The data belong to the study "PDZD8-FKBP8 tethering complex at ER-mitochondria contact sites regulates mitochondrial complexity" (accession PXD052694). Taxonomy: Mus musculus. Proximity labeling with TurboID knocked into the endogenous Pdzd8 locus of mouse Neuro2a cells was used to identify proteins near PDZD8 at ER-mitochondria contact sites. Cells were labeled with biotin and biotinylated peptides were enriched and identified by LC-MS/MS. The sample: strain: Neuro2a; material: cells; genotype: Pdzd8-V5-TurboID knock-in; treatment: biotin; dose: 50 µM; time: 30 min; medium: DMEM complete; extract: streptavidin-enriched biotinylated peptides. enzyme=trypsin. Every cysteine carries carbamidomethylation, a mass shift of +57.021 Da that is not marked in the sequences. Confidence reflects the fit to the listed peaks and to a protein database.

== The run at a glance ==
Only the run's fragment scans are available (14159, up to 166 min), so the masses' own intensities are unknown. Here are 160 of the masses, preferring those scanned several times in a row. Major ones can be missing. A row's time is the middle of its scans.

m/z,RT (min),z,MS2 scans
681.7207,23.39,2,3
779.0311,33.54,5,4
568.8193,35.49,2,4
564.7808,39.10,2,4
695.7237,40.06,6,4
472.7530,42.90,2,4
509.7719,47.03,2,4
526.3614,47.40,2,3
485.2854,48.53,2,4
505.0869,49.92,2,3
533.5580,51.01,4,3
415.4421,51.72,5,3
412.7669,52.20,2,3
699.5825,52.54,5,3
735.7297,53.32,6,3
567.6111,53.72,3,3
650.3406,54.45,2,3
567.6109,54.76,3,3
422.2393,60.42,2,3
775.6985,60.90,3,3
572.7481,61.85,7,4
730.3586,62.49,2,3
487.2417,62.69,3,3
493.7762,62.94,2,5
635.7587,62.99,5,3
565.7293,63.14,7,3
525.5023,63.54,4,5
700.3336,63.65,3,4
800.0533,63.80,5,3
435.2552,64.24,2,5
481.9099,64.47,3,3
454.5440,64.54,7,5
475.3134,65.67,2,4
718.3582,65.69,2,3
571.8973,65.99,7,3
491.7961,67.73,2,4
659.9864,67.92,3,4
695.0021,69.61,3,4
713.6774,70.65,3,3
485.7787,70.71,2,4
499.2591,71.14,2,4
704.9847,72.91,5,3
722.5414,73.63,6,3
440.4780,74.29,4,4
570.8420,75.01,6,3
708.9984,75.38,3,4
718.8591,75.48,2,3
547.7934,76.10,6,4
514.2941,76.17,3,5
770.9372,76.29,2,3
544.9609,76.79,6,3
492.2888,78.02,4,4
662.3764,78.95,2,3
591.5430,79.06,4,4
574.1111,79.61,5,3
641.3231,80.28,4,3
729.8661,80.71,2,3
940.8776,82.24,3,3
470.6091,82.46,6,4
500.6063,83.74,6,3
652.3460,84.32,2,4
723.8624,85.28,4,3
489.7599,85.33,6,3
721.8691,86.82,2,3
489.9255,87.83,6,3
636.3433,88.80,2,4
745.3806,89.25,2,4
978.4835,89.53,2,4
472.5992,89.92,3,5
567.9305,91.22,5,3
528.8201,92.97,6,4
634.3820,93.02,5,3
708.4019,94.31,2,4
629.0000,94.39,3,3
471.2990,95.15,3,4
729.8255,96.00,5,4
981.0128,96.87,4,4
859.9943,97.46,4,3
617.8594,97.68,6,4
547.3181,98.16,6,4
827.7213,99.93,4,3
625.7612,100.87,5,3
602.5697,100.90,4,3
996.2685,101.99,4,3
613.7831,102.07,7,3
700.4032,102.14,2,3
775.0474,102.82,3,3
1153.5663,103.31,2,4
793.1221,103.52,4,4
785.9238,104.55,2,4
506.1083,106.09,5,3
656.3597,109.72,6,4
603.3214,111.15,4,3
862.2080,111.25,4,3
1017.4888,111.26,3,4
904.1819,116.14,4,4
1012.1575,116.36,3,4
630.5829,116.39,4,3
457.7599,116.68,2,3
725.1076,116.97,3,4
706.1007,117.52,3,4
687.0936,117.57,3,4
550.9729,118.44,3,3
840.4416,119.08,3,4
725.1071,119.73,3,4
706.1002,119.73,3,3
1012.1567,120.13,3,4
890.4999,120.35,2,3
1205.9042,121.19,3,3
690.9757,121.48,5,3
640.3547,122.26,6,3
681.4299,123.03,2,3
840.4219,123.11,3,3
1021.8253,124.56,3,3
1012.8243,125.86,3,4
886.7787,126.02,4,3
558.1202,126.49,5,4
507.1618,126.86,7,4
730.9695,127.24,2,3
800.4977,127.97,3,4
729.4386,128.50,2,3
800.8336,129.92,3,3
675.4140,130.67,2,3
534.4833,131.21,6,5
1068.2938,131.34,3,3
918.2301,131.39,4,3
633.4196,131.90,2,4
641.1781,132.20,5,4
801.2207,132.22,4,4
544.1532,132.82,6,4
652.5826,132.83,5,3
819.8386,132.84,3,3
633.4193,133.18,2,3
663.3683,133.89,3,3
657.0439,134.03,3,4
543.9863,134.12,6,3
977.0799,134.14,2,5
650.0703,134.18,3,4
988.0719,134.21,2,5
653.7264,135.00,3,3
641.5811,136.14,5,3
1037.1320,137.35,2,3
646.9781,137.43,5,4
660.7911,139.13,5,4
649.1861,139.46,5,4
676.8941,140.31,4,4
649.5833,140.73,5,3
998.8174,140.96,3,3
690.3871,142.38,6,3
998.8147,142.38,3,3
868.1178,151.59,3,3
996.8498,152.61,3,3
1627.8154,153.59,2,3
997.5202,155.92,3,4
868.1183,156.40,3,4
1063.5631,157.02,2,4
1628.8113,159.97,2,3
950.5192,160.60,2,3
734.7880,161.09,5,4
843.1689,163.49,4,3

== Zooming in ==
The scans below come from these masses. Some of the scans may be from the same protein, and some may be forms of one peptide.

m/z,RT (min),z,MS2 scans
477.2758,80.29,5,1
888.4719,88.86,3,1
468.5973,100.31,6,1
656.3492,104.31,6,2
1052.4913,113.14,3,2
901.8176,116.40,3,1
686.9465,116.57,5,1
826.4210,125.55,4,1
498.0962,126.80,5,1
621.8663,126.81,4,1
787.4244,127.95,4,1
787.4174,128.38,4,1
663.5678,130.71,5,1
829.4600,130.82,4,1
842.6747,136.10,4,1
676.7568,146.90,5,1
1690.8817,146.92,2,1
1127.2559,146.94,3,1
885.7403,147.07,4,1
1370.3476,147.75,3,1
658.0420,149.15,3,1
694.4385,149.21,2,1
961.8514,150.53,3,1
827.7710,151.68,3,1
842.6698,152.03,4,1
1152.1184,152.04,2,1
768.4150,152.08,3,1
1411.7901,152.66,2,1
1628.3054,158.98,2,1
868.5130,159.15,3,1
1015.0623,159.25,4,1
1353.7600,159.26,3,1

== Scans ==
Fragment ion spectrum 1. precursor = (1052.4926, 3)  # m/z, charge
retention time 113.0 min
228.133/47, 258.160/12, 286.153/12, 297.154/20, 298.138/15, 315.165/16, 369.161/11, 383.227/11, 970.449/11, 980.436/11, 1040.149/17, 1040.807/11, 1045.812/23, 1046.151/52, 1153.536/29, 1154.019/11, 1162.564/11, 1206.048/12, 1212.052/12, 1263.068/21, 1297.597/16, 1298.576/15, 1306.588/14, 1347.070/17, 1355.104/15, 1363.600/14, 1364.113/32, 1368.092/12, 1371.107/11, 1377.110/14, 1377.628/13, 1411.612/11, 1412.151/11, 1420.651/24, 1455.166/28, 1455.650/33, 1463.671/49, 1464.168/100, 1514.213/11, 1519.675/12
Suggested sequence: unassigned

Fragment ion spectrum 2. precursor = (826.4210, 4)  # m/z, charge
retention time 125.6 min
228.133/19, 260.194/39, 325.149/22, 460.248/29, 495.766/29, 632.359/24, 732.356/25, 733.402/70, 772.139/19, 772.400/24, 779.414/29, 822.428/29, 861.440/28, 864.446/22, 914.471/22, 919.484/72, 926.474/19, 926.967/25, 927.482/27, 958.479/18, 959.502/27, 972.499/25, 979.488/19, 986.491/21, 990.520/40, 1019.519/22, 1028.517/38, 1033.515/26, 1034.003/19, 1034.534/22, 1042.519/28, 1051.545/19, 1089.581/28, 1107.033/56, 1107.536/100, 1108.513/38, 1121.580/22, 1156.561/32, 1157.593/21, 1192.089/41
Suggested sequence: AEQPHQHAMYYLRLLMTEVAWTKDELK via the M+1 peak
Certainty: 0.90
Protein: Insulin-degrading enzyme (Ide, Q9JHR7)
Peaks accounted for: {"260.19": "y2+", "460.25": "y7++", "495.77": "y8++", "632.36": "y5+", "733.40": "y6+", "919.48": "y7+", "926.47": "b15++", "959.50": "y23+++", "972.50": "y8-H2O+", "990.52": "y8+", "1033.52": "b17-H2O++", "1034.00": "b17-NH3++", "1034.53": "y25+++", "1042.52": "b17++", "1089.58": "y9+", "1107.03": "b18++", "1107.54": "b18++ M+1", "1156.56": "b19++", "1192.09": "b20++"}

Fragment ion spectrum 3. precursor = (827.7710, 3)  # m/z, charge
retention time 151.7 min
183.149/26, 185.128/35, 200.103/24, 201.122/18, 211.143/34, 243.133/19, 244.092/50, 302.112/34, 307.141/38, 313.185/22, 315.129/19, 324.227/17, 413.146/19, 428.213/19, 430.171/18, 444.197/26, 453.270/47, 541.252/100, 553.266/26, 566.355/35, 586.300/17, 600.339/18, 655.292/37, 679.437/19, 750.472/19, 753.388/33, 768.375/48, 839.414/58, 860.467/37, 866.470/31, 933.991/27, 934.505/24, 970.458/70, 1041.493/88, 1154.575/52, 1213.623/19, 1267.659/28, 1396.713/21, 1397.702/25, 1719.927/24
Suggested sequence: LAQDWFPLLELLAMALNPHCK via the M+1 peak
Certainty: 0.99
Protein: Ubiquitin carboxyl-terminal hydrolase 9X (Usp9x, P70398)
Peaks accounted for: {"183.15": "internal PL-CO", "185.13": "b2+", "200.10": "internal AQ", "211.14": "internal PL", "243.13": "internal LE", "244.09": "internal QD", "302.11": "internal DW", "307.14": "y2+", "313.19": "b3+", "315.13": "internal AQD", "324.23": "internal PLL", "428.21": "b4+", "430.17": "internal QDW", "444.20": "y3+", "453.27": "internal PLLE", "541.25": "y4+", "566.36": "internal PLLEL", "655.29": "y5+", "679.44": "internal PLLELL", "768.38": "y6+", "839.41": "y7+", "860.47": "y15++", "933.99": "y16++", "970.46": "y8+", "1041.49": "y9+", "1154.58": "y10+", "1213.62": "b10+", "1267.66": "y11+", "1396.71": "y12+", "1719.93": "y15+"}

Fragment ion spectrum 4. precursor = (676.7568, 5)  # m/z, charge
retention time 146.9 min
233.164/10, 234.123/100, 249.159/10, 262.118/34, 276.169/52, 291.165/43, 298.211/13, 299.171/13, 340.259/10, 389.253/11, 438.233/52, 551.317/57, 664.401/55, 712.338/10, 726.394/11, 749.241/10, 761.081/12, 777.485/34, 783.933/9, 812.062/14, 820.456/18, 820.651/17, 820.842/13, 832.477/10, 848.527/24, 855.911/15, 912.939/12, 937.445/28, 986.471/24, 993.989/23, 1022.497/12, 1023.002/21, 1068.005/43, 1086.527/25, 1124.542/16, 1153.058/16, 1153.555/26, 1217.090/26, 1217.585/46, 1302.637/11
Suggested sequence: NFGSYVTHETKHFIYFYLGQVAILLFKSG
Certainty: 0.90
Protein: Dynein light chain 1, cytoplasmic (Dynll1, P63168) (or a close relative)
Peaks accounted for: {"234.12": "a2+", "262.12": "b2+", "276.17": "internal FK", "291.17": "y3+", "298.21": "internal AIL", "299.17": "internal LGQ", "340.26": "internal ILL", "389.25": "internal LFK", "438.23": "y4+", "551.32": "y5+", "664.40": "y6+", "712.34": "b17+++", "777.49": "y7+", "848.53": "y8+", "912.94": "b15++", "986.47": "b16++", "1068.01": "b17++", "1124.54": "b18++", "1153.06": "b19++", "1153.56": "b19++ M+1", "1217.09": "b20++", "1217.59": "b20++ M+1"}

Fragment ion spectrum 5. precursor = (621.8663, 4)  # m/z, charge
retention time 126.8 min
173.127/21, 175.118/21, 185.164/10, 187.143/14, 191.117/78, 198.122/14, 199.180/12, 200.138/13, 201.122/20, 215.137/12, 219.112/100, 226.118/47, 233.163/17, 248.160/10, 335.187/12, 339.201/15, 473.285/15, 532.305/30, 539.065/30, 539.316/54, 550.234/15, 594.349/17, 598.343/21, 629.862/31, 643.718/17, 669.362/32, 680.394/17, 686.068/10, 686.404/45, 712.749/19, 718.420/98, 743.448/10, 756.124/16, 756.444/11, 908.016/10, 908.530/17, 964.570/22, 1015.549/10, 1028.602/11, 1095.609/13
Suggested sequence: AFIPQLLSRLHIEALLHGNITK
Certainty: 0.90
Protein: Insulin-degrading enzyme (Ide, Q9JHR7)
Peaks accounted for: {"173.13": "internal LS-CO", "187.14": "internal IT-CO", "191.12": "a2+", "198.12": "internal PQ-CO", "201.12": "internal LS", "215.14": "internal IT", "219.11": "b2+", "226.12": "internal PQ", "248.16": "y2+", "335.19": "y6++", "339.20": "internal IPQ", "532.31": "y5+", "539.07": "y19++++", "539.32": "internal PQLLS", "629.86": "b11-H2O++", "669.36": "y6+", "686.07": "y18+++", "686.40": "b12-H2O++", "718.42": "y19+++", "756.12": "y20+++", "908.02": "y16++", "908.53": "b16++", "964.57": "y17++", "1028.60": "y18++", "1095.61": "y10+"}

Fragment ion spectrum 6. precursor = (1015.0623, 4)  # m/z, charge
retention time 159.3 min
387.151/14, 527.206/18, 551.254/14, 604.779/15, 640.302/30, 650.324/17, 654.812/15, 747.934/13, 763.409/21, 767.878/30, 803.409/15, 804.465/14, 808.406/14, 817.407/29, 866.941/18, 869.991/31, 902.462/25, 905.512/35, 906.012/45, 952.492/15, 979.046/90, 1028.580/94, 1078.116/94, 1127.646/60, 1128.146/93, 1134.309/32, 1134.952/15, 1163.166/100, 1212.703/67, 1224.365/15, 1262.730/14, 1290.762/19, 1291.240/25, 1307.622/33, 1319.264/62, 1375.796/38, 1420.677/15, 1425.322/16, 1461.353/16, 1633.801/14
Suggested sequence: AGEEGTIGAVDHAVIGGVVAVVVFAMLCLLIILGRYFAR
Certainty: 0.90
Protein: Cell adhesion molecule 1 (Cadm1, Q8R5M8)
Peaks accounted for: {"387.15": "b4+", "527.21": "b6-H2O+", "604.78": "b13++", "640.30": "b7-H2O+", "747.93": "y12++", "767.88": "b17++", "804.47": "y13++", "808.41": "b18-H2O++", "817.41": "b18++", "866.94": "b19++", "869.99": "y14++", "902.46": "b20++", "905.51": "y15++", "906.01": "y15++ M+1", "979.05": "y16++", "1028.58": "y17++", "1078.12": "y18++", "1127.65": "y19++", "1128.15": "y19++ M+1", "1163.17": "y20++", "1212.70": "y21++", "1224.37": "y35+++", "1290.76": "y23++", "1307.62": "b14+", "1319.26": "y24++", "1375.80": "y25++", "1425.32": "y26++", "1633.80": "b18+"}

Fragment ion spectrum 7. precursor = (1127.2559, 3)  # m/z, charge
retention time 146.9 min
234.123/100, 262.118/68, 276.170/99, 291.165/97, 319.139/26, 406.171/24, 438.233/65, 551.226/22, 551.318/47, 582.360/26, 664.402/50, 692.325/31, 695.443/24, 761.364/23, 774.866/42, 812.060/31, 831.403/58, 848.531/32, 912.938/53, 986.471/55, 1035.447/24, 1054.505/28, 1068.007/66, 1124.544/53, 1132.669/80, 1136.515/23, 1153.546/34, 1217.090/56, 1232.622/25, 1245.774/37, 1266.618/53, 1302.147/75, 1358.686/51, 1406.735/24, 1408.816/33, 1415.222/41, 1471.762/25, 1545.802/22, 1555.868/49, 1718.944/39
Same neutral mass as scan 4, in a different charge state and at about the same time. Recurring here: scan 4's b17++, b18++, b20++, y3+, y4+, y5+, y6+ and y8+.
Suggested sequence: NFGSYVTHETKHFIYFYLGQVAILLFKSG
Certainty: 0.99
Protein: Dynein light chain 1, cytoplasmic (Dynll1, P63168) (or a close relative)
Peaks accounted for: {"234.12": "a2+", "262.12": "b2+", "276.17": "internal FK", "291.17": "y3+", "319.14": "b3+", "406.17": "b4+", "438.23": "y4+", "551.23": "b5-H2O+", "551.32": "y5+", "664.40": "y6+", "692.33": "b12-H2O++", "774.87": "b13++", "831.40": "b14++", "848.53": "y8+", "912.94": "b15++", "986.47": "b16++", "1035.45": "b9+", "1068.01": "b17++", "1124.54": "b18++", "1132.67": "y11+", "1217.09": "b20++", "1266.62": "b21++", "1302.15": "b22++", "1358.69": "b23++", "1408.82": "y13+", "1415.22": "b24++", "1471.76": "b25++", "1555.87": "y14+", "1718.94": "y15+"}

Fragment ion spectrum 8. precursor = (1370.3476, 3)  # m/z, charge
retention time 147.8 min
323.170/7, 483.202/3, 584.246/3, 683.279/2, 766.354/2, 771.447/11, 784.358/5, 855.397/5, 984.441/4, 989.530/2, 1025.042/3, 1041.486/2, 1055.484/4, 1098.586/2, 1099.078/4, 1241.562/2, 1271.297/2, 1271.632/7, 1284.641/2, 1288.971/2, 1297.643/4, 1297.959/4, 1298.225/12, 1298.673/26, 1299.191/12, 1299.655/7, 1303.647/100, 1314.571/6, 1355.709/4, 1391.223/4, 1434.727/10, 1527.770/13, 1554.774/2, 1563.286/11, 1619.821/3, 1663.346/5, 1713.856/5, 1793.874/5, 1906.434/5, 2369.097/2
Suggested sequence: AEPPQCTSLAWSADGQTLFAGYTDNLVRVWQVTIGTR
Certainty: 0.90
Protein: Small ribosomal subunit protein RACK1 (Rack1, P68040)
Peaks accounted for: {"323.17": "internal PPQ", "483.20": "internal PPQC", "584.25": "internal PPQCT", "683.28": "b6+", "771.45": "y13++", "984.44": "b9+", "989.53": "y17++", "1025.04": "y18++", "1055.48": "b10+", "1098.59": "y19++", "1241.56": "b11+", "1271.30": "y34+++", "1271.63": "y34+++ M+1", "1303.65": "y35+++", "1355.71": "y24++", "1391.22": "y25++", "1434.73": "y26++", "1527.77": "y27++", "1554.77": "y28-NH3++", "1563.29": "y28++", "1619.82": "y29++", "1663.35": "y30++", "1713.86": "y31++", "1793.87": "y32++", "1906.43": "y34++"}

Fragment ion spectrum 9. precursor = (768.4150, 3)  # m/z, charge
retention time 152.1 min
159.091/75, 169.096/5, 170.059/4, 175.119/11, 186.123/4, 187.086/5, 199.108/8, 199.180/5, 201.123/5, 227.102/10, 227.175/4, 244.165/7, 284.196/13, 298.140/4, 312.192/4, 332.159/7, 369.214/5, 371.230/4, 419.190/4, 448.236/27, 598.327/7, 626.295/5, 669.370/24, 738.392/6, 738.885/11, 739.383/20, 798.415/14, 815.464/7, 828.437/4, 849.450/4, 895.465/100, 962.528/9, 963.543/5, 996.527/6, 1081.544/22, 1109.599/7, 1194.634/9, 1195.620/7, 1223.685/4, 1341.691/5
Suggested sequence: LGIISPAYFFLWPEAFLYR
Certainty: 0.99
Protein: Derlin-1 (Derl1, Q99J56)
Peaks accounted for: {"159.09": "W immonium", "169.10": "internal PA", "175.12": "y1+", "199.11": "internal PE-CO", "199.18": "internal II-CO", "201.12": "internal IS", "227.10": "internal PE", "227.18": "internal II", "284.20": "b3+", "298.14": "internal PEA", "332.16": "internal PAY", "369.21": "internal ISPA", "371.23": "internal GIIS", "419.19": "internal SPAY", "448.24": "y7++", "626.30": "internal PAYFF", "669.37": "y5+", "739.38": "internal PAYFFL", "798.42": "y6+", "815.46": "b8+", "895.47": "y7+", "962.53": "b9+", "1081.54": "y8+", "1109.60": "b10+", "1194.63": "y9+", "1341.69": "y10+"}

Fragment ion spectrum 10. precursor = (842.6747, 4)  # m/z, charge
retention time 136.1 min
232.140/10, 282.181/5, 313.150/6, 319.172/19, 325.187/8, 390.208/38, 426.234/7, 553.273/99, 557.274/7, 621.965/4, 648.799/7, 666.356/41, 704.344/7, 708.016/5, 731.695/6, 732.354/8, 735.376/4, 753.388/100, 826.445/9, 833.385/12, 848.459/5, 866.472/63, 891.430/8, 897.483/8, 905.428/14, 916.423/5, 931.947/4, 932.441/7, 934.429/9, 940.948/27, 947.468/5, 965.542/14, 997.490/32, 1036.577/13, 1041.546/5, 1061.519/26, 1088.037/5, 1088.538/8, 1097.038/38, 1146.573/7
Suggested sequence: KMTQIM(ox)FEAFNTPAMYVAIQAVLSLYASGR
Certainty: 0.40
Alternatives: KM(ox)TQIMFEAFNTPAMYVAIQAVLSLYASGR (0.30); KMTQIMFEAFNTPAM(ox)YVAIQAVLSLYASGR (0.20)
The doubt is over which residue is modified.
Protein: Beta-actin-like protein 2 (Actbl2, Q8BFZ3)
Peaks accounted for (first sequence): {"232.14": "y2+", "313.15": "internal NTP", "319.17": "y3+", "390.21": "y4+", "553.27": "y5+", "666.36": "y6+", "735.38": "y7-H2O+", "753.39": "y7+", "848.46": "y8-H2O+", "866.47": "y8+", "965.54": "y9+", "1036.58": "y10+"}

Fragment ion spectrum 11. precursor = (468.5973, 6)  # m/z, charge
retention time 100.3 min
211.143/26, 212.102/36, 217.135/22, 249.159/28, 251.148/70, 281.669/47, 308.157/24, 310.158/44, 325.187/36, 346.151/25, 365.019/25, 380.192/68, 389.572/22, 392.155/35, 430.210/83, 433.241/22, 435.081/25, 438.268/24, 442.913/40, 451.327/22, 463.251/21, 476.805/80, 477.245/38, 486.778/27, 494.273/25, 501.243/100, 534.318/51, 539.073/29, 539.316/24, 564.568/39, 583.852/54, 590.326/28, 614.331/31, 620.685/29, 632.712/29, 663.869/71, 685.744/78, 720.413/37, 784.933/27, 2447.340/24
Suggested sequence: IHEPIMLKYLELCVDLRKSHLAK
Certainty: 0.90
Protein: Eukaryotic translation initiation factor 3 subunit A (Eif3a, P23116)
Peaks accounted for: {"251.15": "b2+", "380.19": "b3+", "389.57": "y10+++", "442.91": "y11+++", "476.81": "y8++", "477.25": "b4+", "494.27": "b12+++", "534.32": "y9++", "583.85": "y10++", "590.33": "b5+", "663.87": "y11++", "720.41": "y12++", "784.93": "y13++"}

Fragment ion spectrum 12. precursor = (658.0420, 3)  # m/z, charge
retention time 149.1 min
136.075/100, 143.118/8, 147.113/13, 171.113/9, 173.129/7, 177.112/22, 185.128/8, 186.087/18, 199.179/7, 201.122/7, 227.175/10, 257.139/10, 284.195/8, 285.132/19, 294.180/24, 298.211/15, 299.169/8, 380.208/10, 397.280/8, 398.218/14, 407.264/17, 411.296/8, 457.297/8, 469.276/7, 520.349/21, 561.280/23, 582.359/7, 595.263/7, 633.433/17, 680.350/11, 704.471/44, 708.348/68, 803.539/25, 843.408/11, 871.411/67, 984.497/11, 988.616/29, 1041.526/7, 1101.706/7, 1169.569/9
Suggested sequence: HFIYFYLGQVAILLFK
Certainty: 0.99
Protein: Dynein light chain 1, cytoplasmic (Dynll1, P63168) (or a close relative)
Peaks accounted for: {"136.08": "Y immonium", "143.12": "internal LG-CO", "147.11": "y1+", "171.11": "internal LG", "185.13": "internal AI", "186.09": "internal GQ", "199.18": "internal IL-CO", "227.18": "internal IL", "257.14": "a2+", "284.20": "internal VAI", "285.13": "b2+", "294.18": "y2+", "298.21": "internal AIL", "299.17": "internal LGQ", "380.21": "b3-H2O+", "397.28": "internal VAIL", "398.22": "b3+", "407.26": "y3+", "411.30": "internal AILL", "520.35": "y4+", "561.28": "b4+", "633.43": "y5+", "680.35": "a5+", "704.47": "y6+", "708.35": "b5+", "803.54": "y7+", "871.41": "b6+", "984.50": "b7+", "988.62": "y9+", "1041.53": "b8+", "1101.71": "y10+", "1169.57": "b9+"}

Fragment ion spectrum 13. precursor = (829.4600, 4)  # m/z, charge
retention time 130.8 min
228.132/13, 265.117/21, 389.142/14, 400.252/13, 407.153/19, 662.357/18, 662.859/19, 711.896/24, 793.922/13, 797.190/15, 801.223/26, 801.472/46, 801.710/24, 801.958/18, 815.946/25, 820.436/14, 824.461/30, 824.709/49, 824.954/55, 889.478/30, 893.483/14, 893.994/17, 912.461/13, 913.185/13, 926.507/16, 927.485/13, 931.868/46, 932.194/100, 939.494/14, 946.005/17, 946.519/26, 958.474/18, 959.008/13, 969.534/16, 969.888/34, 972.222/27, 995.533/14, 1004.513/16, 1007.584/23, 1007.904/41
Suggested sequence: EYNIGVLRHLQVIFGHLAASRLQYYVPR via the M+2 peak
Certainty: 0.85
Alternatives: something else (0.15)
Protein: Ubiquitin carboxyl-terminal hydrolase 9X (Usp9x, P70398)
Peaks accounted for: {"265.12": "a2+", "389.14": "b3-H2O+", "407.15": "b3+", "662.36": "b11++", "662.86": "b11++ M+1", "711.90": "b12++", "815.95": "y14++", "824.46": "prec-H2O++++", "824.71": "prec-NH3++++", "824.95": "prec-NH3++++ M+1", "889.48": "y15++", "931.87": "y24+++", "932.19": "y24+++ M+1", "946.01": "y16++", "1007.58": "y26+++"}

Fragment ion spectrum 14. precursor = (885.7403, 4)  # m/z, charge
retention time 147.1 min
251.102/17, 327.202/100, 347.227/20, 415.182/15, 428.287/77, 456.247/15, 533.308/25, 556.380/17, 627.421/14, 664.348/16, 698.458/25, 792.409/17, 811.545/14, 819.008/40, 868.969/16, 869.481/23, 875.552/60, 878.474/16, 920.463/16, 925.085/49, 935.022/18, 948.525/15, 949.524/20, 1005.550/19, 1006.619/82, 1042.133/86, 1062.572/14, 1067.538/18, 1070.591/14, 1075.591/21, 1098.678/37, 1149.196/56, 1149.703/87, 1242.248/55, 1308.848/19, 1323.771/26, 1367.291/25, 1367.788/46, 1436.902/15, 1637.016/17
Suggested sequence: NLVEADYSYWTLAYVISLQGAQKLLAAKPLAK via the M+2 peak
Certainty: 0.99
Protein: Procollagen galactosyltransferase 1 (Colgalt1, Q8K297)
Peaks accounted for: {"251.10": "internal YS", "327.20": "b3+", "415.18": "internal VEAD", "428.29": "y4+", "456.25": "b4+", "556.38": "y5+", "627.42": "y6+", "698.46": "y7+", "811.55": "y8+", "819.01": "y16++", "875.55": "y17++", "925.09": "y18++", "1006.62": "y19++", "1042.13": "y20++", "1098.68": "y21++", "1149.20": "y22++", "1149.70": "y22++ M+1", "1242.25": "y23++", "1308.85": "y13+", "1323.77": "y24++", "1367.29": "y25++", "1367.79": "y25++ M+1", "1436.90": "y14+", "1637.02": "y16+"}

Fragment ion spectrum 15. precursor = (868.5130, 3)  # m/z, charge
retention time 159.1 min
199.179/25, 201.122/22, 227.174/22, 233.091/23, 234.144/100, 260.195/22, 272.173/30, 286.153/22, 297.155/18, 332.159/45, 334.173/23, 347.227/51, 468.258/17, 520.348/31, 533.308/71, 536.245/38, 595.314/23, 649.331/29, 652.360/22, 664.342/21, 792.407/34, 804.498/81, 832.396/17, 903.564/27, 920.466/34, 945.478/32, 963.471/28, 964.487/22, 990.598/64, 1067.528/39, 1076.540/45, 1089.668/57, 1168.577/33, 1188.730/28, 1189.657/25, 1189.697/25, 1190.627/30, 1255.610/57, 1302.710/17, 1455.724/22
Suggested sequence: VAYWSVGEALILLVVSVGQVFLLK
Certainty: 0.90
Protein: Transmembrane emp24 domain-containing protein 7 (Tmed7, D3YZZ5)
Peaks accounted for: {"260.20": "y2+", "334.17": "b3+", "520.35": "y4+", "804.50": "y7+", "903.56": "y8+", "990.60": "y9+", "1076.54": "b10+", "1089.67": "y10+", "1188.73": "y11+", "1302.71": "b12+"}
Probably co-isolated: YSVWIGGSILASLSTFQQMWISK, charge 3, m/z 868.12; its peaks: y2+ 234.14, y3+ 347.23, y4+ 533.31, b5+ 649.33, y6+ 792.41, y7+ 920.47, y8+ 1067.53, y9+ 1168.58, y10+ 1255.61, y12+ 1455.72

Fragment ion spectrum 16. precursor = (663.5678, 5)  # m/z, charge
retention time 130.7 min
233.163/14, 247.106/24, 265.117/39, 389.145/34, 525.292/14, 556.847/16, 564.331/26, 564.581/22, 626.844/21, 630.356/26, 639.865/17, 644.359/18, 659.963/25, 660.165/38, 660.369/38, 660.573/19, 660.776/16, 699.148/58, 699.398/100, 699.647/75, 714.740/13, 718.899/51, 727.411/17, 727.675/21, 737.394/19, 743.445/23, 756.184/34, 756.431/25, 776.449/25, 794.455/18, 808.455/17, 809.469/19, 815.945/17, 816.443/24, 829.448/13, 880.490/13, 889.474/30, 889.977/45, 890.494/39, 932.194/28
Suggested sequence: EYNIGVLRHLQVIFGHLAASRLQYYVPR via the M+1 peak
Certainty: 0.55
Alternatives: something else (0.45)
Protein: Ubiquitin carboxyl-terminal hydrolase 9X (Usp9x, P70398), if the peptide is right
Peaks accounted for: {"265.12": "a2+", "389.15": "b3-H2O+", "525.29": "y13+++", "626.84": "y10++", "659.96": "prec-NH3^5", "660.17": "prec-NH3^5 M+1", "660.37": "prec-NH3^5 M+2", "660.57": "prec-NH3^5 M+3", "718.90": "y12++", "815.95": "y14++", "816.44": "y14++ M+1", "889.47": "y15++", "889.98": "y15++ M+1"}

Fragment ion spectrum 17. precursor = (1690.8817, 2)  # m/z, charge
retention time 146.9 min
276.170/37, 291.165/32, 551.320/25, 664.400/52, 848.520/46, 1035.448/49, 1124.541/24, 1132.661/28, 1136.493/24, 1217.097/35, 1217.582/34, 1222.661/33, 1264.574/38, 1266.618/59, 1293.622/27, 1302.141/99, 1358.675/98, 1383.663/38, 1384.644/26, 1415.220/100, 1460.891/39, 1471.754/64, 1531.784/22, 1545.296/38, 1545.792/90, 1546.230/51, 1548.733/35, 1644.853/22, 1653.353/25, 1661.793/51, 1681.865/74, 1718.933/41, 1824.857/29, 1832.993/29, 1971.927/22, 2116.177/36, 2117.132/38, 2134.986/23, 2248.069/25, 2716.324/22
Suggested sequence: NFGSYVTHETKHFIYFYLGQVAILLFKSG via the M+1 peak
Certainty: 0.99
Protein: Dynein light chain 1, cytoplasmic (Dynll1, P63168) (or a close relative)
Peaks accounted for: {"276.17": "internal FK", "291.17": "y3+", "551.32": "y5+", "664.40": "y6+", "848.52": "y8+", "1035.45": "b9+", "1124.54": "b18++", "1132.66": "y11+", "1136.49": "b10+", "1217.10": "b20++", "1264.57": "b11+", "1266.62": "b21++", "1293.62": "b22-NH3++", "1302.14": "b22++", "1358.68": "b23++", "1384.64": "b12-NH3+", "1415.22": "b24++", "1471.75": "b25++", "1545.30": "b26++", "1545.79": "b26++ M+1", "1548.73": "b13+", "1661.79": "b14+", "1681.87": "prec-NH3++", "1718.93": "y15+", "1824.86": "b15+", "1971.93": "b16+", "2116.18": "y18+", "2134.99": "b17+", "2248.07": "b18+", "2716.32": "b23+"}

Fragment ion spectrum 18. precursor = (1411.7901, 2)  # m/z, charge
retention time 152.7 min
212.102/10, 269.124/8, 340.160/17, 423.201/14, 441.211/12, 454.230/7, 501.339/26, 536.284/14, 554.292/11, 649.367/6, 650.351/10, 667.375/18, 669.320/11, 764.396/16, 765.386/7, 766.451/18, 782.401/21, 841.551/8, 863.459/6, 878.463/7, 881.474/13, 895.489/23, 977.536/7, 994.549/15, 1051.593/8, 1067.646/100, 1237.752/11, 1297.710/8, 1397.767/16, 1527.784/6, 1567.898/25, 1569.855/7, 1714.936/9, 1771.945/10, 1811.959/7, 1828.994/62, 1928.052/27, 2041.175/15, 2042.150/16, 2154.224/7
Suggested sequence: DIPNGATLLVGGFGLCGIPENLIGALLK
Certainty: 0.90
Protein: Succinyl-CoA:3-ketoacid coenzyme A transferase 1, mitochondrial (Oxct1, Q9D0K2)
Peaks accounted for: {"212.10": "internal PN", "269.12": "internal PNG", "340.16": "internal PNGA", "441.21": "internal PNGAT", "454.23": "internal IPEN", "501.34": "y5+", "554.29": "internal PNGATL", "669.32": "b7+", "764.40": "b8-H2O+", "765.39": "b8-NH3+", "782.40": "b8+", "841.55": "y8+", "878.46": "b9-NH3+", "895.49": "b9+", "977.54": "b10-NH3+", "994.55": "b10+", "1051.59": "b11+", "1067.65": "y10+", "1237.75": "y12+", "1297.71": "y26++", "1397.77": "y13+", "1567.90": "y15+", "1714.94": "y16+", "1771.95": "y17+", "1811.96": "y18-NH3+", "1828.99": "y18+", "1928.05": "y19+", "2041.18": "y20+", "2154.22": "y21+"}

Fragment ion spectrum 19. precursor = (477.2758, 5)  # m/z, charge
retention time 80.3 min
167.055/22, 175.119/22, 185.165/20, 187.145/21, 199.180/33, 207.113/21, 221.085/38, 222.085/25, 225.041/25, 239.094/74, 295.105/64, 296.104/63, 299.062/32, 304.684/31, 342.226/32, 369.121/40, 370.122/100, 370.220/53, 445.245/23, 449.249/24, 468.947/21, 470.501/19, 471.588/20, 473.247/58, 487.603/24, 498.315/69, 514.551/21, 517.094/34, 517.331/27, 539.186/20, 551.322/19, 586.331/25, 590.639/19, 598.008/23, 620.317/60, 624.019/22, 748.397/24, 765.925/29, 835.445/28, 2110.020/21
Suggested sequence: RAAAKQLIAHLQVFSKFSNPR
Certainty: 0.90
Protein: Small subunit processome component 20 homolog (Utp20, Q5XG71)
Peaks accounted for: {"175.12": "y1+", "304.68": "b6-H2O++", "342.23": "a4+", "370.22": "b4+", "473.25": "y4+", "498.32": "b5+", "586.33": "y15+++", "620.32": "y5+", "835.45": "y7+"}

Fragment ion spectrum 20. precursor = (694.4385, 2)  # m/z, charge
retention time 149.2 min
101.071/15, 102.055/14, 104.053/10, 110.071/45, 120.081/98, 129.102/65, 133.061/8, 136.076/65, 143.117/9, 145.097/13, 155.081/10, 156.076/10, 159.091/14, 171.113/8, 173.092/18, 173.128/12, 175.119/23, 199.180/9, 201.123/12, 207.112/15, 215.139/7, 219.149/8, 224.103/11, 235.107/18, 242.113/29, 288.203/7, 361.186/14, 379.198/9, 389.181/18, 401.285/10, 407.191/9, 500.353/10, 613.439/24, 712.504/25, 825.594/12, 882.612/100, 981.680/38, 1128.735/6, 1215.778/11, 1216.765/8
Suggested sequence: ATSFVGLVLVLLR
Certainty: 0.99
Protein: NEDD4-binding protein 2-like 2 (N4bp2, F8VQG7)
Peaks accounted for: {"120.08": "F immonium", "143.12": "internal GL-CO", "145.10": "a2+", "155.08": "b2-H2O+", "171.11": "internal GL", "173.09": "b2+", "175.12": "y1+", "207.11": "internal SF-CO", "235.11": "internal SF", "242.11": "b3-H2O+", "288.20": "y2+", "379.20": "a4+", "389.18": "b4-H2O+", "401.29": "y3+", "407.19": "b4+", "500.35": "y4+", "613.44": "y5+", "712.50": "y6+", "825.59": "y7+", "882.61": "y8+", "981.68": "y9+", "1215.78": "y11+"}

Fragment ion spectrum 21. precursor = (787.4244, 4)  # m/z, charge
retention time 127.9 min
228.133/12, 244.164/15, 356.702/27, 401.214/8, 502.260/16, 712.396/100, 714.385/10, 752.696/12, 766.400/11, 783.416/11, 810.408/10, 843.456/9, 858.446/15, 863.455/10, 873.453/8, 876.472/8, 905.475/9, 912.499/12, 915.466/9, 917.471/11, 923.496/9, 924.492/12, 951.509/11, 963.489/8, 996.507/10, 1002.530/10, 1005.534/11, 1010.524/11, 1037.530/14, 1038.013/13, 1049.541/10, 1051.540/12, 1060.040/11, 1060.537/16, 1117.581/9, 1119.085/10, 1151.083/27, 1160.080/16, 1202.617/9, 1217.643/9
Suggested sequence: NLTQEEM(ox)QRMSTRVLLATLSIPITPER via the M+3 peak
Certainty: 0.45
Alternatives: NLTQEEMQRM(ox)STRVLLATLSIPITPER via the M+3 peak (0.45)
The doubt is over which residue is modified.
Protein: Eukaryotic translation initiation factor 3 subunit A (Eif3a, P23116)
Peaks accounted for (first sequence): {"228.13": "b2+", "356.70": "y6++", "401.21": "y3+", "502.26": "y4+", "712.40": "y6+", "912.50": "y8+", "1010.52": "y26+++", "1051.54": "b18-NH3++", "1060.04": "b18++", "1060.54": "b18++ M+1", "1151.08": "b20-H2O++", "1160.08": "b20++"}

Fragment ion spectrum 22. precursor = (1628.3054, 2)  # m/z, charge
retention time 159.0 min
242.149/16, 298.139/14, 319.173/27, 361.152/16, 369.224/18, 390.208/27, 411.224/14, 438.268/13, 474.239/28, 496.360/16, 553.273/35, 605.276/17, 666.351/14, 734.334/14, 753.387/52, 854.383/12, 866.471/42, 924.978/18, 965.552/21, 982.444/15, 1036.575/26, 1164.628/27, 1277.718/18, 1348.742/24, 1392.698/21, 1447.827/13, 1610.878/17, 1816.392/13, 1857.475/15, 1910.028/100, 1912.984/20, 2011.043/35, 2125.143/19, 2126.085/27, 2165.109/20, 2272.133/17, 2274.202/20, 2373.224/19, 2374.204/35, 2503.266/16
Suggested sequence: M(ox)TQIM(ox)FEAFNTPAMYVAIQAVLSLYASGR
Certainty: 0.70
Alternatives: MTQIM(ox)FEAFNTPAM(ox)YVAIQAVLSLYASGR (0.25); MTQIMFEAFNTP(ox)AM(ox)YVAIQAVLSLYASGR (0.05)
The doubt is over which residue is modified.
Protein: Beta-actin-like protein 2 (Actbl2, Q8BFZ3)
Peaks accounted for (first sequence): {"242.15": "internal QI", "319.17": "y3+", "390.21": "y4+", "553.27": "y5+", "666.35": "y6+", "753.39": "y7+", "866.47": "y8+", "965.55": "y9+", "1036.58": "y10+", "1164.63": "y11+", "1277.72": "y12+", "1348.74": "y13+", "1447.83": "y14+", "1610.88": "y15+", "1910.03": "y18+", "2011.04": "y19+", "2125.14": "y20+"}

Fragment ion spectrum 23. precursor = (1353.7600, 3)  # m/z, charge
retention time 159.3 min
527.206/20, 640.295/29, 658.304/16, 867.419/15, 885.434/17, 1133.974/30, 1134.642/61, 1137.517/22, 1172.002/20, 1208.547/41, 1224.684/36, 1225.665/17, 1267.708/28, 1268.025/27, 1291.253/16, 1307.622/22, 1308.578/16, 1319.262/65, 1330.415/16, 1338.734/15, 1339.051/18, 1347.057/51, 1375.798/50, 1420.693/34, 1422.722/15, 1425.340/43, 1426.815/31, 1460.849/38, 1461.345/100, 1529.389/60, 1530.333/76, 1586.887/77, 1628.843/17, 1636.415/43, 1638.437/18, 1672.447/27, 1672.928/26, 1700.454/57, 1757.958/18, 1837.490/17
Suggested sequence: AGEEGTIGAVDHAVIGGVVAVVVFAMLCLLIILGRYFAR via the M+2 peak
Certainty: 0.60
Alternatives: something else (0.40)
Protein: Cell adhesion molecule 1 (Cadm1, Q8R5M8), if the peptide is right
Peaks accounted for: {"527.21": "b6-H2O+", "640.30": "b7-H2O+", "658.30": "b7+", "867.42": "b10-H2O+", "885.43": "b10+", "1137.52": "b12+", "1208.55": "b13+", "1225.67": "b26++", "1307.62": "b14+", "1319.26": "y24++", "1347.06": "prec-H2O+++", "1375.80": "y25++", "1420.69": "b15+", "1425.34": "y26++", "1460.85": "y27++", "1461.35": "y27++ M+1", "1529.39": "y28++", "1586.89": "y29++", "1636.42": "y30++", "1700.45": "y32++"}

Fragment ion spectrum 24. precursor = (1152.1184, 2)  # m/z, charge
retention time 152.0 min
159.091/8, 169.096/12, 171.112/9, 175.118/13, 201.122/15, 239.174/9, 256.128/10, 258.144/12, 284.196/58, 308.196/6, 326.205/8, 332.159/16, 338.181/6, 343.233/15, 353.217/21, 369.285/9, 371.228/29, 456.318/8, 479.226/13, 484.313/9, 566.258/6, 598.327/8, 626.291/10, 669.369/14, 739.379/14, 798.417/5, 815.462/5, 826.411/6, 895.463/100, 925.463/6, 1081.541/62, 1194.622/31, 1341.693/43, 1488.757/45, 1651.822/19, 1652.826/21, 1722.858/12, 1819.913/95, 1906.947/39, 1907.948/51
The same neutral mass as scan 9, in a different charge state and at about the same time. Shared peaks include scan 9's b8+, y1+, y5+, y6+, y7+, y8+, y9+ and y10+.
Suggested sequence: LGIISPAYFFLWPEAFLYR
Certainty: 0.99
Protein: Derlin-1 (Derl1, Q99J56)
Peaks accounted for: {"159.09": "W immonium", "169.10": "internal PA", "171.11": "b2+", "175.12": "y1+", "201.12": "internal IS", "256.13": "internal SPA", "284.20": "b3+", "332.16": "internal PAY", "338.18": "y2+", "371.23": "internal GIIS", "456.32": "a5+", "479.23": "internal PAYF", "484.31": "b5+", "598.33": "y4+", "626.29": "internal PAYFF", "669.37": "y5+", "739.38": "internal PAYFFL", "798.42": "y6+", "815.46": "b8+", "826.41": "y12++", "895.46": "y7+", "1081.54": "y8+", "1194.62": "y9+", "1341.69": "y10+", "1488.76": "y11+", "1651.82": "y12+", "1652.83": "y12+ M+1", "1722.86": "y13+", "1819.91": "y14+", "1906.95": "y15+", "1907.95": "y15+ M+1"}

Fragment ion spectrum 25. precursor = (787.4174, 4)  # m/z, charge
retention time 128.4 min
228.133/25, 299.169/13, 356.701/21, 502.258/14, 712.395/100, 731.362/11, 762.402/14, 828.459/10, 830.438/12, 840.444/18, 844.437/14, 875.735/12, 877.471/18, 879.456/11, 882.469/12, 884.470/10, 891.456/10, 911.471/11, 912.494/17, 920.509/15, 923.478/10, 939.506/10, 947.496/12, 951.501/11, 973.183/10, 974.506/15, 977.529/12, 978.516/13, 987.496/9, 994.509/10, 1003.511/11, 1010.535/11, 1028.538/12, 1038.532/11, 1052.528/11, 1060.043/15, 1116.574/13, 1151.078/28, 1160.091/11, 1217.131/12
Suggested sequence: NLTQEEM(ox)QRMSTRVLLATLSIPITPER via the M+3 peak
Certainty: 0.45
Alternatives: NLTQEEMQRM(ox)STRVLLATLSIPITPER via the M+3 peak (0.40); something else (0.15)
The doubt is over which residue is modified.
Protein: Eukaryotic translation initiation factor 3 subunit A (Eif3a, P23116)
Peaks accounted for (first sequence): {"228.13": "b2+", "299.17": "y5-H2O++", "356.70": "y6++", "502.26": "y4+", "712.40": "y6+", "947.50": "b25+++", "1010.54": "y26+++", "1060.04": "b18++", "1116.57": "b19++", "1151.08": "b20-H2O++", "1160.09": "b20++"}

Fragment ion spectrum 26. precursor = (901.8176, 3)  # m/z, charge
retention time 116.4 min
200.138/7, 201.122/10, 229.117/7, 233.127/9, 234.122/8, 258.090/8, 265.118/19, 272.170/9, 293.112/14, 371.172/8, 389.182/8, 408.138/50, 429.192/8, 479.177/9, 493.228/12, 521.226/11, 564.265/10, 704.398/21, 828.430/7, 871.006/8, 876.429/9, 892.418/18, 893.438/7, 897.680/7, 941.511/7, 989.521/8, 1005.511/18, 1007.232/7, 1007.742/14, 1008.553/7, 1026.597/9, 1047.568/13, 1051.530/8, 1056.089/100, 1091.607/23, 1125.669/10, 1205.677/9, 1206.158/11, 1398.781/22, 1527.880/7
Suggested sequence: YEDLAPCITLKSWVQTLRPVNAK via the M+1 peak
Certainty: 0.90
Protein: Tripeptidyl-peptidase 2 (Tpp2, Q64514)
Peaks accounted for: {"200.14": "y2-H2O+", "201.12": "y2-NH3+", "229.12": "internal DL", "258.09": "internal PC", "265.12": "a2+", "293.11": "b2+", "371.17": "internal PCI", "408.14": "b3+", "493.23": "a4+", "521.23": "b4+", "871.01": "y15++", "1026.60": "y9+", "1047.57": "y18-NH3++", "1056.09": "y18++", "1091.61": "y19++", "1125.67": "y10+", "1398.78": "y12+"}

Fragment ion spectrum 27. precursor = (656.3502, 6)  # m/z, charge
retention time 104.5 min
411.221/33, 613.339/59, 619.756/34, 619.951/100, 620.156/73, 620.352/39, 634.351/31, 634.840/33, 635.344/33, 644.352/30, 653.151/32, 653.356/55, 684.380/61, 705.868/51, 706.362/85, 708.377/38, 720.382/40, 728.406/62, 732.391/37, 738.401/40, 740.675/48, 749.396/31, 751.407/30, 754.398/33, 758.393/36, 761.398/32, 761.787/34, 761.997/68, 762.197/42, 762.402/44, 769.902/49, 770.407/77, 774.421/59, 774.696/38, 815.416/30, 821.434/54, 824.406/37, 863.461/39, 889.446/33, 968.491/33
Suggested sequence: KPPKPQLMANYYNKVSTVFWKSGNALFHASTLHR via the M+2 peak
Certainty: 0.45
Alternatives: KPPKPQLMANYYN(deam)KVSTVFWKSGNALFHASTLHR via the M+1 peak (0.05); KPPKPQLMANYYNKVSTVFWKSGN(deam)ALFHASTLHR via the M+1 peak (0.05); something else (0.45)
The 1 Da shift has two readings: isotope or deamidation.
Protein: Eukaryotic translation initiation factor 3 subunit A (Eif3a, P23116), if the peptide is right
Peaks accounted for (first sequence): {"411.22": "y7++", "613.34": "y5+", "634.84": "b11++", "635.34": "b11++ M+1", "653.36": "y12-H2O++", "684.38": "y6+", "705.87": "y13++", "720.38": "y19+++", "761.40": "y14-NH3++", "769.90": "y14++", "770.41": "y14++ M+1", "821.43": "y7+", "968.49": "y8+"}

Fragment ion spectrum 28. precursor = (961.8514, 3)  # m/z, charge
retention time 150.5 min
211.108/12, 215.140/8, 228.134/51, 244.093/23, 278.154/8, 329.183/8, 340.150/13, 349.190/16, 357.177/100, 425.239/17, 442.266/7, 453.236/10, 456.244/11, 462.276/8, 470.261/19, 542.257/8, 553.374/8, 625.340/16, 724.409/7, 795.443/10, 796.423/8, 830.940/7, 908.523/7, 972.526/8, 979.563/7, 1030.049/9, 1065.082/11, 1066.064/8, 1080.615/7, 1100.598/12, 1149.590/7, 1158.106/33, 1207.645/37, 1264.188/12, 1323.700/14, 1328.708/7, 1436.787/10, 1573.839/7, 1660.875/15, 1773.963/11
Suggested sequence: LNEIVDAANAVISHIDQTALAVYIAMK
Certainty: 0.99
Protein: Tripeptidyl-peptidase 2 (Tpp2, Q64514)
Peaks accounted for: {"211.11": "b2-NH3+", "228.13": "b2+", "244.09": "internal NE", "278.15": "y2+", "329.18": "a3+", "340.15": "b3-NH3+", "349.19": "y3+", "357.18": "b3+", "442.27": "a4+", "453.24": "b4-NH3+", "456.24": "internal NEIV", "462.28": "y4+", "470.26": "b4+", "625.34": "y5+", "724.41": "y6+", "795.44": "y7+", "830.94": "y15++", "908.52": "y8+", "972.53": "y18++", "979.56": "y9+", "1065.08": "y20++", "1080.62": "y10+", "1100.60": "y21++", "1149.59": "y22-NH3++", "1158.11": "y22++", "1207.65": "y23++", "1264.19": "y24++", "1323.70": "y12+", "1328.71": "y25++", "1436.79": "y13+", "1573.84": "y14+", "1660.88": "y15+", "1773.96": "y16+"}

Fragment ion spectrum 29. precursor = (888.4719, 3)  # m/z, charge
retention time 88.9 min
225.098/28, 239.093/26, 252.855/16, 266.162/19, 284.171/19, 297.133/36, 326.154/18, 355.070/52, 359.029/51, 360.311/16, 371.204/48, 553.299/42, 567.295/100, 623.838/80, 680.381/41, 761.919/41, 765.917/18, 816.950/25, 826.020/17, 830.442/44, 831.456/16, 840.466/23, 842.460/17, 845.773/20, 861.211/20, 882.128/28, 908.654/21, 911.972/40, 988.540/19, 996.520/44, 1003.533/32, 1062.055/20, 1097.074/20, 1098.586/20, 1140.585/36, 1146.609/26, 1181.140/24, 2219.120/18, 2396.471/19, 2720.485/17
Suggested sequence: no reliable match

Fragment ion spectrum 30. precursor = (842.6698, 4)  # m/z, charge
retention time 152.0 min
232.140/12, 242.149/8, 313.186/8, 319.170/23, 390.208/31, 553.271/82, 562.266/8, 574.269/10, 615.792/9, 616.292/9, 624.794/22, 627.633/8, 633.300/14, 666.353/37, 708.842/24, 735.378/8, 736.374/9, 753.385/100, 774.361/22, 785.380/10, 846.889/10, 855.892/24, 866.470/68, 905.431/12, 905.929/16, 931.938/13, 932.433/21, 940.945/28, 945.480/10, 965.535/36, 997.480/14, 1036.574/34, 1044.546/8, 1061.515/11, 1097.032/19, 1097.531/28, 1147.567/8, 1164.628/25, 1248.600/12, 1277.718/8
Suggested sequence: KMTQIM(ox)FEAFNTPAMYVAIQAVLSLYASGR
Certainty: 0.40
Alternatives: KM(ox)TQIMFEAFNTPAMYVAIQAVLSLYASGR (0.25); KMTQIMFEAFNTPAM(ox)YVAIQAVLSLYASGR (0.25)
The doubt is over which residue is modified.
Protein: Beta-actin-like protein 2 (Actbl2, Q8BFZ3)
Peaks accounted for (first sequence): {"232.14": "y2+", "242.15": "internal QI", "313.19": "internal AIQ", "319.17": "y3+", "390.21": "y4+", "553.27": "y5+", "562.27": "internal PAMYV", "633.30": "internal PAMYVA", "666.35": "y6+", "735.38": "y7-H2O+", "753.39": "y7+", "866.47": "y8+", "965.54": "y9+", "1036.57": "y10+", "1164.63": "y11+", "1277.72": "y12+"}

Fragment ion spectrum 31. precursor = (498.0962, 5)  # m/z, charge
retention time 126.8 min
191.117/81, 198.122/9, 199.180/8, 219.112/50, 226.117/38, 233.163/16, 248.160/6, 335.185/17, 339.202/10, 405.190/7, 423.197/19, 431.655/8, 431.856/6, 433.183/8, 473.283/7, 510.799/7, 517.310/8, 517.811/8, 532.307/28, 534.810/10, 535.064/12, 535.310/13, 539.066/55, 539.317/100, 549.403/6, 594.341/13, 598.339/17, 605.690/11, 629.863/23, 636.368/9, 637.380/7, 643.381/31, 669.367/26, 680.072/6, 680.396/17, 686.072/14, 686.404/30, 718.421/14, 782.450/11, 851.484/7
Suggested sequence: AFIPQLLSRLHIEALLHGNITK via the M+2 peak
Certainty: 0.90
Protein: Insulin-degrading enzyme (Ide, Q9JHR7)
Peaks accounted for: {"191.12": "a2+", "198.12": "internal PQ-CO", "219.11": "b2+", "226.12": "internal PQ", "248.16": "y2+", "335.19": "y6++", "339.20": "internal IPQ", "532.31": "y5+", "539.32": "internal PQLLS", "605.69": "y16+++", "643.38": "y17+++", "669.37": "y6+", "686.07": "y18+++", "686.40": "y18+++ M+1", "718.42": "y19+++", "782.45": "y7+", "851.48": "y15++"}

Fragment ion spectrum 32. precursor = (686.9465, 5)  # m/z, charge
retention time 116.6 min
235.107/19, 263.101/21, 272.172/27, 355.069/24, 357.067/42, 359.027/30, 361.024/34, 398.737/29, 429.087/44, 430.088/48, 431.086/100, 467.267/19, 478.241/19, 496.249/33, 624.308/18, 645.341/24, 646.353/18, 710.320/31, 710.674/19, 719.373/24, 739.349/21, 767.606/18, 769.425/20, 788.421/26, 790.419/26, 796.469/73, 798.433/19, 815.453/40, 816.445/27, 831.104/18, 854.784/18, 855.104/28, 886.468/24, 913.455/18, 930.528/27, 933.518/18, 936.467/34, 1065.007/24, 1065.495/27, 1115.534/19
Suggested sequence: AHSSLQDEAESFMHVQLEVMVKHPPVQLSR via the M+1 peak
Certainty: 0.90
Protein: Procollagen galactosyltransferase 1 (Colgalt1, Q8K297)
Peaks accounted for: {"398.74": "y7++", "467.27": "y8++", "478.24": "b5-H2O+", "496.25": "b5+", "624.31": "b6+", "796.47": "y7+", "831.10": "y21+++", "854.78": "y22+++", "930.53": "y16++", "933.52": "y8+"}

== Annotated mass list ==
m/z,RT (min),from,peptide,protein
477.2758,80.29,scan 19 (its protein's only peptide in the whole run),RAAAKQLIAHLQVFSKFSNPR,Utp20 (rests on one peptide)
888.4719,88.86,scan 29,unassigned,-
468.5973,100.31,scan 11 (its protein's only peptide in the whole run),IHEPIMLKYLELCVDLRKSHLAK,Eif3a (rests on one peptide)
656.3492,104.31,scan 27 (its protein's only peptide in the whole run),KPPKPQLMANYYNKVSTVFWKSGNALFHASTLHR via the M+2 peak (only a guess),"Eif3a, if the peptide is right (rests on one peptide)"
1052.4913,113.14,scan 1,unassigned,-
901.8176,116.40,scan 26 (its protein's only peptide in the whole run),YEDLAPCITLKSWVQTLRPVNAK via the M+1 peak,Tpp2 (rests on one peptide)
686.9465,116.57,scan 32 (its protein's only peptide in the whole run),AHSSLQDEAESFMHVQLEVMVKHPPVQLSR via the M+1 peak,Colgalt1 (rests on one peptide)
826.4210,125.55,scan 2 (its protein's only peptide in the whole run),AEQPHQHAMYYLRLLMTEVAWTKDELK via the M+1 peak,Ide (rests on one peptide)
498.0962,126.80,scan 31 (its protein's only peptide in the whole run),AFIPQLLSRLHIEALLHGNITK via the M+2 peak,Ide (rests on one peptide)
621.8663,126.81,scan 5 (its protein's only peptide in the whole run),AFIPQLLSRLHIEALLHGNITK,Ide (rests on one peptide)
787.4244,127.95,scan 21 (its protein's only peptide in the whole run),NLTQEEM(ox)QRMSTRVLLATLSIPITPER via the M+3 peak (site uncertain),Eif3a (rests on one peptide)
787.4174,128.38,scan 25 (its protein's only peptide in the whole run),NLTQEEM(ox)QRMSTRVLLATLSIPITPER via the M+3 peak (site uncertain),Eif3a (rests on one peptide)
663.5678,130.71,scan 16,EYNIGVLRHLQVIFGHLAASRLQYYVPR via the M+1 peak (uncertain),"Usp9x, if the peptide is right"
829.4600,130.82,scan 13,EYNIGVLRHLQVIFGHLAASRLQYYVPR via the M+2 peak,Usp9x
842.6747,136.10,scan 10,KMTQIM(ox)FEAFNTPAMYVAIQAVLSLYASGR (site uncertain),Actbl2
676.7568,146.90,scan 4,NFGSYVTHETKHFIYFYLGQVAILLFKSG,Dynll1 (or a close relative)
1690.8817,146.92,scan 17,NFGSYVTHETKHFIYFYLGQVAILLFKSG via the M+1 peak,Dynll1 (or a close relative)
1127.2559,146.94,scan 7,NFGSYVTHETKHFIYFYLGQVAILLFKSG,Dynll1 (or a close relative)
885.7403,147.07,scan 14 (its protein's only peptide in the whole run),NLVEADYSYWTLAYVISLQGAQKLLAAKPLAK via the M+2 peak,Colgalt1 (rests on one peptide)
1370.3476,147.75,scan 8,AEPPQCTSLAWSADGQTLFAGYTDNLVRVWQVTIGTR,Rack1
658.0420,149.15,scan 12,HFIYFYLGQVAILLFK,Dynll1 (or a close relative)
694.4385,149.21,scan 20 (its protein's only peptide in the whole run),ATSFVGLVLVLLR,N4bp2 (rests on one peptide)
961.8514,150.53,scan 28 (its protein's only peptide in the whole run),LNEIVDAANAVISHIDQTALAVYIAMK,Tpp2 (rests on one peptide)
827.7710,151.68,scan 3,LAQDWFPLLELLAMALNPHCK via the M+1 peak,Usp9x
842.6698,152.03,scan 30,KMTQIM(ox)FEAFNTPAMYVAIQAVLSLYASGR (site uncertain),Actbl2
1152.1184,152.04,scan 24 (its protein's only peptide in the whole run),LGIISPAYFFLWPEAFLYR,Derl1 (rests on one peptide)
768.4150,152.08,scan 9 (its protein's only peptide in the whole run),LGIISPAYFFLWPEAFLYR,Derl1 (rests on one peptide)
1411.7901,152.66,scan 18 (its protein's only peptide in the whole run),DIPNGATLLVGGFGLCGIPENLIGALLK,Oxct1 (rests on one peptide)
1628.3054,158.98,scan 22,M(ox)TQIM(ox)FEAFNTPAMYVAIQAVLSLYASGR (site uncertain),Actbl2
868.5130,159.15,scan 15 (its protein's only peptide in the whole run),VAYWSVGEALILLVVSVGQVFLLK,Tmed7 (rests on one peptide)
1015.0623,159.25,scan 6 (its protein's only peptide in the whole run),AGEEGTIGAVDHAVIGGVVAVVVFAMLCLLIILGRYFAR,Cadm1 (rests on one peptide)
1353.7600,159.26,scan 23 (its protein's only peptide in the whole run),AGEEGTIGAVDHAVIGGVVAVVVFAMLCLLIILGRYFAR via the M+2 peak (uncertain),"Cadm1, if the peptide is right (rests on one peptide)"

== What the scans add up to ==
- Scans 2, 5 and 31: 2 peptides of Insulin-degrading enzyme (Ide, Q9JHR7). These scans cover residues 675-701 and 714-735 of its 1019 residues.
- Scans 3 and 13: 2 peptides of Ubiquitin carboxyl-terminal hydrolase 9X (Usp9x, P70398). These scans cover residues 163-183 and 1638-1665 of its 2559 residues. Scan 16 may belong here too.
- Scans 4, 7, 12 and 17: 2 peptides of Dynein light chain 1, cytoplasmic (Dynll1, P63168). These scans cover residues 61-89 of its 89 residues. Each could also come from a close relative.
- Scans 10, 22 and 30: 2 peptides of Beta-actin-like protein 2 (Actbl2, Q8BFZ3). These scans cover residues 119-148 of its 376 residues.
- Scans 11, 21 and 25: 2 peptides of Eukaryotic translation initiation factor 3 subunit A (Eif3a, P23116). These scans cover residues 46-68 and 309-335 of its 1344 residues. Scan 27 may belong here too.
- Scans 14 and 32: 2 peptides of Procollagen galactosyltransferase 1 (Colgalt1, Q8K297). These scans cover residues 292-321 and 481-512 of its 617 residues.
- Scans 26 and 28: 2 peptides of Tripeptidyl-peptidase 2 (Tpp2, Q64514). These scans cover residues 781-803 and 1086-1112 of its 1262 residues.